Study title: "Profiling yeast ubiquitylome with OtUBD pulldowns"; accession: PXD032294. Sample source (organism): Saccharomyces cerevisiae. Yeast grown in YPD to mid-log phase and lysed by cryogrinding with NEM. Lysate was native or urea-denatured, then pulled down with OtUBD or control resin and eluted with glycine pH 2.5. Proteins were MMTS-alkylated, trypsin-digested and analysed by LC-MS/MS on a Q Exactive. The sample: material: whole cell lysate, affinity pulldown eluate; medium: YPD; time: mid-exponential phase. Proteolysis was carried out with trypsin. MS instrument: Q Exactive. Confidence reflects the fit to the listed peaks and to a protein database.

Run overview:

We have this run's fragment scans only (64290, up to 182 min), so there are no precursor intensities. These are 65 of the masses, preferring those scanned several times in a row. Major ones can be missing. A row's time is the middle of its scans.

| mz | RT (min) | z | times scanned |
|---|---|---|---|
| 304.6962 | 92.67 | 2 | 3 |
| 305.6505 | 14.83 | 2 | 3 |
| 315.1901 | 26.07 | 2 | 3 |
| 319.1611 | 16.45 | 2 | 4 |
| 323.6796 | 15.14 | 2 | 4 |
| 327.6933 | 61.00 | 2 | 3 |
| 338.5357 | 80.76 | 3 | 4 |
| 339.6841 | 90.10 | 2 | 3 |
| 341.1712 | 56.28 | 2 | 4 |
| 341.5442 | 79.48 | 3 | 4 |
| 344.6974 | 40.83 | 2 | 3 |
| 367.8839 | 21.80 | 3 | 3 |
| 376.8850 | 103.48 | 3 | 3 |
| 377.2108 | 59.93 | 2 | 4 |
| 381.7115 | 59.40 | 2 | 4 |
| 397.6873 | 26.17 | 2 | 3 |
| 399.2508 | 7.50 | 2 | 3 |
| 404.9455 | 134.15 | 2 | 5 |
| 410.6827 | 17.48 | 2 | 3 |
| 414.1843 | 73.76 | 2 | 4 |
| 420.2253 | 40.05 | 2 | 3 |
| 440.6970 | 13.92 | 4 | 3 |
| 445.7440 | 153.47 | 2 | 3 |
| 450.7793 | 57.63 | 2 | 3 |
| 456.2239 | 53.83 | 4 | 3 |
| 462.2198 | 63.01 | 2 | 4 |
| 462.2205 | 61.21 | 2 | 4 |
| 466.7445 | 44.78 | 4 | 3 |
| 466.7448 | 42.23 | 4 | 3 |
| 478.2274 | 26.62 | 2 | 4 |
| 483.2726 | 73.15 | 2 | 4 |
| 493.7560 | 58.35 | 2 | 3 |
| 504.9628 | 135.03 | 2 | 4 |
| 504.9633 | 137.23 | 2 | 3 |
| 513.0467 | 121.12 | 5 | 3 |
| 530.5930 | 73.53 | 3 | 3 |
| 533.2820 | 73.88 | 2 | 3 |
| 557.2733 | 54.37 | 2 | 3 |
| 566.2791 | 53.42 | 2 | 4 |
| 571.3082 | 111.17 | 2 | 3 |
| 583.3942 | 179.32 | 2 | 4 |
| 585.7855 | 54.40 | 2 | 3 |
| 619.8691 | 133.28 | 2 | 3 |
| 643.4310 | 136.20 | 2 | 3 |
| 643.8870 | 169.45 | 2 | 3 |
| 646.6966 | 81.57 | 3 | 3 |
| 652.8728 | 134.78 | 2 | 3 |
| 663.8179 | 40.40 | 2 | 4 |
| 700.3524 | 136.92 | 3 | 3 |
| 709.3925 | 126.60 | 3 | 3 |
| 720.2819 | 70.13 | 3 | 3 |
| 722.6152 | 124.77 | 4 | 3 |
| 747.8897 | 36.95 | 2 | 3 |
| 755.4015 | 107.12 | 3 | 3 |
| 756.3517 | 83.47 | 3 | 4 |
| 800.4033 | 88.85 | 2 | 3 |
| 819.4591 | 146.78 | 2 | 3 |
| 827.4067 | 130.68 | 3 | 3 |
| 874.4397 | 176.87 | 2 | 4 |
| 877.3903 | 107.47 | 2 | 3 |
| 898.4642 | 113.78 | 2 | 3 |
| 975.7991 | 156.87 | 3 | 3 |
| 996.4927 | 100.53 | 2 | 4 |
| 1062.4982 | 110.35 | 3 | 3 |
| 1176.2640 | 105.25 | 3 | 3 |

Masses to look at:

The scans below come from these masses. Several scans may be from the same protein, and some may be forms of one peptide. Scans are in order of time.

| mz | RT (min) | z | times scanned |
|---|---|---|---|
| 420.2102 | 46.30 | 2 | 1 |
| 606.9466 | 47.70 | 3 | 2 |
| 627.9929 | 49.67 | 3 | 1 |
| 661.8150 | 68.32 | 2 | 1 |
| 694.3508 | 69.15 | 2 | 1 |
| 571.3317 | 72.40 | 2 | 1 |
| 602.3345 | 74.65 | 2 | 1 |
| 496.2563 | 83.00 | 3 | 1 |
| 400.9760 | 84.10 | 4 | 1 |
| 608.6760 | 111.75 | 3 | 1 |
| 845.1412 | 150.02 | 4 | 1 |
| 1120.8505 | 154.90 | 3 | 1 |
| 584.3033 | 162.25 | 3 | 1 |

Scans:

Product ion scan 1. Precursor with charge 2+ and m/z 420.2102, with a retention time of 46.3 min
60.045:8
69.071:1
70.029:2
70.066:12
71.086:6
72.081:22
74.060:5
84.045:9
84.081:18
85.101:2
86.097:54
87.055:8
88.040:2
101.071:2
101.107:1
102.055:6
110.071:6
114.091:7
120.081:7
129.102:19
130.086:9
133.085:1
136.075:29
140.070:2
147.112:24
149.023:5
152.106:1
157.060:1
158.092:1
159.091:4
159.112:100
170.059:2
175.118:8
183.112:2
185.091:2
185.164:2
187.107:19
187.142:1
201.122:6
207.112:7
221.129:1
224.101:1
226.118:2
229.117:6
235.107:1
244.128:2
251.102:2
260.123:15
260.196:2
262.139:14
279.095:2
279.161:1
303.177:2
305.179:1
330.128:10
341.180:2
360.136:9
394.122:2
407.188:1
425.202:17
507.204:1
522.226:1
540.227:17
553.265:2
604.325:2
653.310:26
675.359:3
Best candidate: SVIDYDK (0.99)
Source protein: ATP-dependent bile acid permease (YBT1, P32386) (or a close relative)
Ion assignments: a1 = 60.045, immonium V = 72.081, immonium K-NH3 = 84.081, immonium L/I = 86.097, immonium D = 88.040, immonium K = 101.107, y1-H2O = 129.102, y1-NH3 = 130.086, immonium Y = 136.075, y1 = 147.112, a2 = 159.112, b2 = 187.107, int ID-CO = 201.122, int ID = 229.117, y2-H2O = 244.128, int DY-CO = 251.102, y2 = 262.139, int DY = 279.095, int DYD = 394.122, y3-H2O = 407.188, y3 = 425.202, int IDYD = 507.204, y4 = 540.227, y5 = 653.310

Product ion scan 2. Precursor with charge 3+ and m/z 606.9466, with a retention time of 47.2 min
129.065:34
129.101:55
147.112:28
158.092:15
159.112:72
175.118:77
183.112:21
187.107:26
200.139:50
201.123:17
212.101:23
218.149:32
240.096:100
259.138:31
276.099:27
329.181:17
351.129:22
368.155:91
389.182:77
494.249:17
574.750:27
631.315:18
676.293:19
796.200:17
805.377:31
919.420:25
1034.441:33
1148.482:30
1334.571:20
Best candidate: EQQVSVNN[Deamidated]NSSHFEAK (0.85); else EQQVSVN[Deamidated]NNSSHFEAK (0.10); else EQQVSVNNN[Deamidated]SSHFEAK (0.05)
Source protein: ATP-dependent bile acid permease (YBT1, P32386)
Ion assignments (top candidate): y1-H2O = 129.101, y1 = 147.112, int VS-CO = 159.112, int VS = 187.107, y2-H2O = 200.139, y2-NH3 = 201.123, y2 = 218.149, b2-H2O = 240.096, y3-H2O = 329.181, b3-H2O = 368.155, y4 = 494.249, y10^2+ = 574.750, y5 = 631.315, y7 = 805.377, y8 = 919.420, y9 = 1034.441, y10 = 1148.482, y12 = 1334.571

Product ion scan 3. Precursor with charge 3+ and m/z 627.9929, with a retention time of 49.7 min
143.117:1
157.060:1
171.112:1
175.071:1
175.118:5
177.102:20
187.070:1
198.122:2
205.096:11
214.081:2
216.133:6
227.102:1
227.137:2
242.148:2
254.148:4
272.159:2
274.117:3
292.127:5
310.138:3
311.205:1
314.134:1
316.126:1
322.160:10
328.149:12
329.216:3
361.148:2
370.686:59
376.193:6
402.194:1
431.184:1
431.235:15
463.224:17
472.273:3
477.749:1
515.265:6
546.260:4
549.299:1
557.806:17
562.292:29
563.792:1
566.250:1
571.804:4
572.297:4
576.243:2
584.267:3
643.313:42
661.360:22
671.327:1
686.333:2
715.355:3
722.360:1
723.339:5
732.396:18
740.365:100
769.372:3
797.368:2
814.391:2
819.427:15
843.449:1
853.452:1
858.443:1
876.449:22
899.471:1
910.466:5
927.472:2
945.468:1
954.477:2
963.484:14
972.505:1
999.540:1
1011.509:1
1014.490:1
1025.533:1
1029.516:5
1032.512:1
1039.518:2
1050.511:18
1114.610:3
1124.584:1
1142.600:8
Best candidate: unassigned

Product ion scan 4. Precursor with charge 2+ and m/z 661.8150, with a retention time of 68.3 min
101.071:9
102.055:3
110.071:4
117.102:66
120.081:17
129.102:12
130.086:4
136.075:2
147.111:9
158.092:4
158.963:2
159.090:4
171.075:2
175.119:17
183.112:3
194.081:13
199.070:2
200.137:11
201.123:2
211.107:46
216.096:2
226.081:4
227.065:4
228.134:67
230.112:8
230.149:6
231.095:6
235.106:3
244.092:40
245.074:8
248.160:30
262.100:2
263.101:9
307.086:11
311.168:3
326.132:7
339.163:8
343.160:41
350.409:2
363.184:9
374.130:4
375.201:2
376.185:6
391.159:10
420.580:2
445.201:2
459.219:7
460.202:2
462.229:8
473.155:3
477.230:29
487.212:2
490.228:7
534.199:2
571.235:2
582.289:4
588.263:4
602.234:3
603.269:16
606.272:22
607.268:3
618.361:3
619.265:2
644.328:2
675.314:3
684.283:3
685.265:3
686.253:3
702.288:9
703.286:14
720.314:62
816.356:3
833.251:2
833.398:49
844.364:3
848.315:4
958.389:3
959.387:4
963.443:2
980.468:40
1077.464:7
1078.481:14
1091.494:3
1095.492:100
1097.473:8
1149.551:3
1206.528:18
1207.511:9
Best candidate: VQDFLNENDTK (0.99)
Source protein: ATP-dependent bile acid permease (YBT1, P32386)
Ion assignments: immonium Q = 101.071, immonium E = 102.055, immonium F = 120.081, y1-H2O = 129.102, y1-NH3 = 130.086, y1 = 147.111, a2 = 200.137, b2-NH3 = 211.107, int QD-CO = 216.096, b2 = 228.134, y2-H2O = 230.149, int DF-CO = 235.106, int QD = 244.092, y2 = 248.160, int DF = 263.101, b3-NH3 = 326.132, b3 = 343.160, y3 = 363.184, int FLN = 375.201, int DFL = 376.185, int QDF = 391.159, y4-H2O = 459.219, y4-NH3 = 460.202, y4 = 477.230, b4 = 490.228, y5-H2O = 588.263, y10-H2O^2+ = 603.269, y5 = 606.272, y6-NH3 = 703.286, y6 = 720.314, y7 = 833.398, y8-NH3 = 963.443, y8 = 980.468, y9 = 1095.492, y10-NH3 = 1206.528

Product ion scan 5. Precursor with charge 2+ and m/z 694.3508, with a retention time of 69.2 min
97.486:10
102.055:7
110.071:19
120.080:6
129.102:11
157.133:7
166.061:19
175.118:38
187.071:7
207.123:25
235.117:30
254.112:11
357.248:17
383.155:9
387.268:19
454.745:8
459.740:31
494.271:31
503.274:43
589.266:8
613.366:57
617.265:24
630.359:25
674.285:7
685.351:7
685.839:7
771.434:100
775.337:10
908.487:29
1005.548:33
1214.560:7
Best candidate: VN[Ammonia-loss]GEPHGTPEIVR (0.70); else something else (0.30)
Source protein: ATP-dependent bile acid permease (YBT1, P32386), if the peptide is right
Ion assignments: immonium E = 102.055, immonium H = 110.071, y1 = 175.118, int GE = 187.071, int PH-CO = 207.123, int PH = 235.117, b3 = 254.112, b4 = 383.155, y3 = 387.268, y8^2+ = 454.745, y9-H2O^2+ = 494.271, y9^2+ = 503.274, a6 = 589.266, y5 = 613.366, b6 = 617.265, b7 = 674.285, p-H2O^2+ = 685.351, p-NH3^2+ = 685.839, y7 = 771.434, b8 = 775.337, y8 = 908.487, y9 = 1005.548

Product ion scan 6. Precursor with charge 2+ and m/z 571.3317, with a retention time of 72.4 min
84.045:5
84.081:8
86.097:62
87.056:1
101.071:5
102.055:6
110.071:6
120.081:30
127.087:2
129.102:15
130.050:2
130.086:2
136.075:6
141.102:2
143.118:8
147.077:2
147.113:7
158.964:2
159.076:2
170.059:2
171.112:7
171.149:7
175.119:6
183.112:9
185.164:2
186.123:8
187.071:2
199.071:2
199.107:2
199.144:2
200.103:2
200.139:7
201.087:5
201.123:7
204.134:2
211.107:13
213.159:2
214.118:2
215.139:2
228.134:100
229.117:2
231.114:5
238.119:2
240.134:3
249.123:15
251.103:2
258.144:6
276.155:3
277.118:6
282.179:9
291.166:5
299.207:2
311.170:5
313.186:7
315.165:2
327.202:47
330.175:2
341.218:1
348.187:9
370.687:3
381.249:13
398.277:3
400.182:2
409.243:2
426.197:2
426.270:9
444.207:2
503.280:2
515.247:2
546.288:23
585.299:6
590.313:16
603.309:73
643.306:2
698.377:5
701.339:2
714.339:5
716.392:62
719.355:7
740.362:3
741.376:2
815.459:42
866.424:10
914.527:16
Best candidate: LNVVIGPTGSGK (0.99)
Source protein: ATP-dependent bile acid permease (YBT1, P32386)
Ion assignments: immonium K-NH3 = 84.081, immonium L/I = 86.097, immonium N = 87.056, y1-H2O = 129.102, y1-NH3 = 130.086, int IG-CO = 143.118, y1 = 147.113, int TG = 159.076, int IG = 171.112, int VV-CO = 171.149, int VI-CO = 185.164, y2-H2O = 186.123, int PT = 199.107, int VV = 199.144, a2 = 200.139, y2 = 204.134, b2-NH3 = 211.107, int VI = 213.159, int NV = 214.118, b2 = 228.134, y3 = 291.166, a3 = 299.207, int NVV = 313.186, b3 = 327.202, y4-H2O = 330.175, y4 = 348.187, a4 = 398.277, int PTGSG = 400.182, b4-NH3 = 409.243, b4 = 426.270, y6 = 546.288, y7-H2O = 585.299, y7 = 603.309, y8-H2O = 698.377, y8 = 716.392, y9 = 815.459, y10 = 914.527

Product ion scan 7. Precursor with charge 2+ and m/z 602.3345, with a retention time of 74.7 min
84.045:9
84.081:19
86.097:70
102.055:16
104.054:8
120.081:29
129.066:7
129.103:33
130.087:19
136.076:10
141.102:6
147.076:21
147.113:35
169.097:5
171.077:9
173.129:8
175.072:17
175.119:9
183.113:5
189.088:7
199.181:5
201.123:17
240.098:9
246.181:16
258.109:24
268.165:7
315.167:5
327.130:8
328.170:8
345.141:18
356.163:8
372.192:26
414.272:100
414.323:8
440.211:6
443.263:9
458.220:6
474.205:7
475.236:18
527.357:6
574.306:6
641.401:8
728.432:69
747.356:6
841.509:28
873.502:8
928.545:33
Best candidate: SSTSLSNLPAVK (0.99)
Source protein: ATP-dependent bile acid permease (YBT1, P32386)
Ion assignments: immonium K-NH3 = 84.081, immonium L/I = 86.097, y1-H2O = 129.103, y1-NH3 = 130.087, int PA-CO = 141.102, a2 = 147.076, y1 = 147.113, int PA = 169.097, int ST-H2O = 171.077, int SL-CO = 173.129, b2 = 175.072, int SL-H2O = 183.113, int ST = 189.088, int SL = 201.123, y2 = 246.181, b3-H2O = 258.109, int PAV = 268.165, int LSN = 315.167, b4-H2O = 345.141, y4 = 414.272, b5-H2O = 458.220, y5 = 527.357, y6 = 641.401, y7 = 728.432, y8 = 841.509, y9 = 928.545

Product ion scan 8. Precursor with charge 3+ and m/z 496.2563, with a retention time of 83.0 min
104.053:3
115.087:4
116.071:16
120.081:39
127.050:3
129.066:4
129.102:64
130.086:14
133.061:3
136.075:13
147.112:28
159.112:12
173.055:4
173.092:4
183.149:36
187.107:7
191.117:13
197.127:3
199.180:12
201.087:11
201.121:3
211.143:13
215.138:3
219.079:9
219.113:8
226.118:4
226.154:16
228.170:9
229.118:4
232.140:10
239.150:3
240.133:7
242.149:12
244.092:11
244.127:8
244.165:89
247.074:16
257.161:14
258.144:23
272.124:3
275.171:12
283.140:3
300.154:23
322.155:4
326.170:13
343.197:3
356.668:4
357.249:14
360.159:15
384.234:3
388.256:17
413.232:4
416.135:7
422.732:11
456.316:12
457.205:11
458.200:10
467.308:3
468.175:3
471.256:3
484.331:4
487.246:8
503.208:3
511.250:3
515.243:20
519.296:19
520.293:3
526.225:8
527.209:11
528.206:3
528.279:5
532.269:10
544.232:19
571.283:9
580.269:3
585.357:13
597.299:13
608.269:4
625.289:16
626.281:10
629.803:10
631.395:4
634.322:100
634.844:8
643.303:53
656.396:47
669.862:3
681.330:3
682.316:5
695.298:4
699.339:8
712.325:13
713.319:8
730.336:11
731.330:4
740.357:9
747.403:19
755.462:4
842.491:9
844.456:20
Best candidate: VKDQGDPIDMLQK (0.99)
Source protein: ATP-dependent bile acid permease (YBT1, P32386)
Ion assignments: immonium M = 104.053, y1-H2O = 129.102, y1-NH3 = 130.086, y1 = 147.112, b2-NH3 = 211.143, b2 = 228.170, y2-H2O = 257.161, y2-NH3 = 258.144, y2 = 275.171, b6^2+ = 322.155, b3-NH3 = 326.170, b3 = 343.197, int IDM = 360.159, y3 = 388.256, y7^2+ = 422.732, b4 = 471.256, b5-NH3 = 511.250, y4 = 519.296, b5 = 528.279, b6-H2O = 625.289, b6-NH3 = 626.281, y5 = 634.322, b6 = 643.303, b7 = 740.357, y6 = 747.403, y7 = 844.456

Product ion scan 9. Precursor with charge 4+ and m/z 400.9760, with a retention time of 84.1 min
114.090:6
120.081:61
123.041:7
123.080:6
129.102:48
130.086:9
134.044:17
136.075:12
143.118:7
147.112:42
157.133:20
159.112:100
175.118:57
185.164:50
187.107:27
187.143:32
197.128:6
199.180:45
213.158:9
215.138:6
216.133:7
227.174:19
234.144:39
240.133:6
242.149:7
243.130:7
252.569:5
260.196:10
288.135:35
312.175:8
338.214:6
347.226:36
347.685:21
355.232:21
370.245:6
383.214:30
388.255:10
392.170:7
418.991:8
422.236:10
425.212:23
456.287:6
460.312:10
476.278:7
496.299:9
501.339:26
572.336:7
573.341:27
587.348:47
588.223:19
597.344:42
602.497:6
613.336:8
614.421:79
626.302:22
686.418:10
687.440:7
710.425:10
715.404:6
Best candidate: KEFQGSTILTIAHR (0.90)
Source protein: ATP-dependent bile acid permease (YBT1, P32386)
Ion assignments: immonium F = 120.081, y1 = 175.118, b2-H2O = 240.133, y2 = 312.175, y3 = 383.214, y4 = 496.299, y5 = 597.344, y6 = 710.425

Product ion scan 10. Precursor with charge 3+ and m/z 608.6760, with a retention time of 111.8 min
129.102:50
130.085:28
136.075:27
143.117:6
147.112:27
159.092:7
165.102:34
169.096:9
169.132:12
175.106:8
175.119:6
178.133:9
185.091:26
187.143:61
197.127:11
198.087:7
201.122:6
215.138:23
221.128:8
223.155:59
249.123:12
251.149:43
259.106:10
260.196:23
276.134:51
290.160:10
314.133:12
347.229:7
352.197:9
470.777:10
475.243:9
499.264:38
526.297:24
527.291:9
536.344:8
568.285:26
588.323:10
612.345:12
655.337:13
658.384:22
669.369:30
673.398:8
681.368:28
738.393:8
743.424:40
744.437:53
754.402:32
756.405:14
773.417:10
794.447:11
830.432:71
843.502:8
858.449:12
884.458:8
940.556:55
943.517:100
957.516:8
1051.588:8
Best candidate: HITFIGSQPVAHYILK (0.99)
Source protein: Putative aldehyde dehydrogenase-like protein YHR039C (MSC7, P38694)
Ion assignments: y1-H2O = 129.102, y1-NH3 = 130.085, immonium Y = 136.075, y1 = 147.112, int PV-CO = 169.132, y3^2+ = 187.143, int PV = 197.127, int IT = 215.138, int TF-CO = 221.128, a2 = 223.155, int TF = 249.123, b2 = 251.149, y2 = 260.196, b3 = 352.197, y8^2+ = 470.777, b4 = 499.264, y9-NH3^2+ = 526.297, y4 = 536.344, int PVAHY = 568.285, b5 = 612.345, b6 = 669.369, y5 = 673.398, int PVAHYI = 681.368, b7-H2O = 738.393, y6 = 744.437, b7 = 756.405, y7 = 843.502, b8 = 884.458, y8 = 940.556, y9-NH3 = 1051.588

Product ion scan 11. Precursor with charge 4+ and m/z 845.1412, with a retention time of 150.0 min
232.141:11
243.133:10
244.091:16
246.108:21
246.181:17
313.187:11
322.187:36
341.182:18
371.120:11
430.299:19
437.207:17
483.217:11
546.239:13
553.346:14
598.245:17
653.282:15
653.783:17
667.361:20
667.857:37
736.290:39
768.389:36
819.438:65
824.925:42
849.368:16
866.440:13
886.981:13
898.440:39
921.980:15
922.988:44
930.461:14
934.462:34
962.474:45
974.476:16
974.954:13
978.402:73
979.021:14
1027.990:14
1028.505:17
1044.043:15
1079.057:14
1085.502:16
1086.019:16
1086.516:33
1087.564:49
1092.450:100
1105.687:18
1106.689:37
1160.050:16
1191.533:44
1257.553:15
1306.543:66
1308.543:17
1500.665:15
Best candidate: QGSDIDHLENVDMGAM[Oxidation]ISDNRFDELEALVK (0.90)
Source protein: Putative aldehyde dehydrogenase-like protein YHR039C (MSC7, P38694)
Ion assignments: int LE = 243.133, int EN = 244.091, y2 = 246.181, b4-NH3 = 371.120, y4 = 430.299, b5-H2O = 483.217, b10-H2O^2+ = 546.239, b6-H2O = 598.245, b12-H2O^2+ = 653.282, b12-NH3^2+ = 653.783, y11^2+ = 667.361, b7-NH3 = 736.290, y13^2+ = 768.389, y14^2+ = 824.925, b8-NH3 = 849.368, y15-CH4SO^2+ = 866.440, y15^2+ = 898.440, y17^2+ = 962.474, b9-NH3 = 978.402, y18^2+ = 1027.990, y19^2+ = 1085.502, b10-NH3 = 1092.450, b11-NH3 = 1191.533, b12-NH3 = 1306.543

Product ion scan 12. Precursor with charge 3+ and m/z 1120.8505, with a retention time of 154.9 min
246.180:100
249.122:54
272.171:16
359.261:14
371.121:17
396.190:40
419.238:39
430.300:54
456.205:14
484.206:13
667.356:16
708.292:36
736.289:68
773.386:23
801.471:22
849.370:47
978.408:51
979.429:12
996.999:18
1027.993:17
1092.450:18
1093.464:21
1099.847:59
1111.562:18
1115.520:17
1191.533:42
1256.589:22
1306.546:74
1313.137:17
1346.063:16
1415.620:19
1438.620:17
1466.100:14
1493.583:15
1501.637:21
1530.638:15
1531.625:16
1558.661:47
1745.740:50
Compared with scan 11, the neutral mass is about 17.01 Da lighter. Recurring here: scan 11's y2, y4, y11^2+ and y18^2+.
Best candidate: [Gln->pyro-Glu]-QGSDIDHLENVDMGAM[Oxidation]ISDNRFDELEALVK (0.50); else [Gln->pyro-Glu]-QGSDIDHLENVDM[Oxidation]GAMISDNRFDELEALVK (0.35)
Source protein: Putative aldehyde dehydrogenase-like protein YHR039C (MSC7, P38694)
Ion assignments (top candidate): y2 = 246.180, y3 = 359.261, b4 = 371.121, y4 = 430.300, a5 = 456.205, b5 = 484.206, y11^2+ = 667.356, a7 = 708.292, b7 = 736.289, y7 = 801.471, b8 = 849.370, b9 = 978.408, y18^2+ = 1027.993, b10 = 1092.450, b11 = 1191.533, y22^2+ = 1256.589, b12 = 1306.546, y23^2+ = 1313.137, b26^2+ = 1466.100, b27^2+ = 1501.637

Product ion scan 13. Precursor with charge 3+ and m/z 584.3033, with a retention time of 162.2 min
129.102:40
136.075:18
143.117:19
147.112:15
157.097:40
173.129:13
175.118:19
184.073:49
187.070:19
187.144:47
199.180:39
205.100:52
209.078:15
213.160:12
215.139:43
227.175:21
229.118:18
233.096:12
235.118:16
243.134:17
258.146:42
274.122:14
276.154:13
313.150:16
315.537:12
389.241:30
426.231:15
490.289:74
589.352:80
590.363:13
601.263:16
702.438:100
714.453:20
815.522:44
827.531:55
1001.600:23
Best candidate: TMLDASMGEILVTLEK (0.99)
Source protein: Putative aldehyde dehydrogenase-like protein YHR039C (MSC7, P38694)
Ion assignments: y1-H2O = 129.102, y1 = 147.112, int DA = 187.070, int TL-CO = 187.144, int IL-CO = 199.180, a2 = 205.100, int LV = 213.160, int TL = 215.139, int IL = 227.175, int LD = 229.118, b2 = 233.096, int EI = 243.134, y2-H2O = 258.146, y2 = 276.154, y3 = 389.241, y4 = 490.289, y5 = 589.352, b6-H2O = 601.263, y6 = 702.438, y7 = 815.522, y9 = 1001.600

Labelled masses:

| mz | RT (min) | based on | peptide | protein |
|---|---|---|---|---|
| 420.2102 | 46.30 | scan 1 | SVIDYDK | YBT1 (or a close relative) |
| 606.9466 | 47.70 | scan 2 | EQQVSVNN[Deamidated]NSSHFEAK (site uncertain) | YBT1 |
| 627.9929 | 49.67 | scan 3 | no label | - |
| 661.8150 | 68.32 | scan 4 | VQDFLNENDTK | YBT1 |
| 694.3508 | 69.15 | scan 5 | VN[Ammonia-loss]GEPHGTPEIVR (uncertain) | YBT1, if the peptide is right |
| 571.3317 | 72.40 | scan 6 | LNVVIGPTGSGK | YBT1 |
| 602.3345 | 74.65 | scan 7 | SSTSLSNLPAVK | YBT1 |
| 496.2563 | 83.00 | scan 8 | VKDQGDPIDMLQK | YBT1 |
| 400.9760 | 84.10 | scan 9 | KEFQGSTILTIAHR | YBT1 |
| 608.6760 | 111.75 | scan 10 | HITFIGSQPVAHYILK | MSC7 |
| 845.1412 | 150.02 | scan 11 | QGSDIDHLENVDMGAM[Oxidation]ISDNRFDELEALVK | MSC7 |
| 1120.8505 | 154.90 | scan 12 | [Gln->pyro-Glu]-QGSDIDHLENVDMGAM[Oxidation]ISDNRFDELEALVK (site uncertain) | MSC7 |
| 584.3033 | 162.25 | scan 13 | TMLDASMGEILVTLEK | MSC7 |

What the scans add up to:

- Scans 1, 2, 4, 6, 7, 8 and 9: 7 peptides of ATP-dependent bile acid permease (YBT1, P32386). These scans cover residues 670-680, 724-735, 913-925, 952-979, 1583-1596 and 1599-1605 of its 1661 residues. 1 of the peptides could also come from a close relative. Scan 5 may belong here too.
- Scans 10, 11, 12 and 13: 3 peptides of Putative aldehyde dehydrogenase-like protein YHR039C (MSC7, P38694). These scans cover residues 185-200, 327-342 and 420-449 of its 644 residues.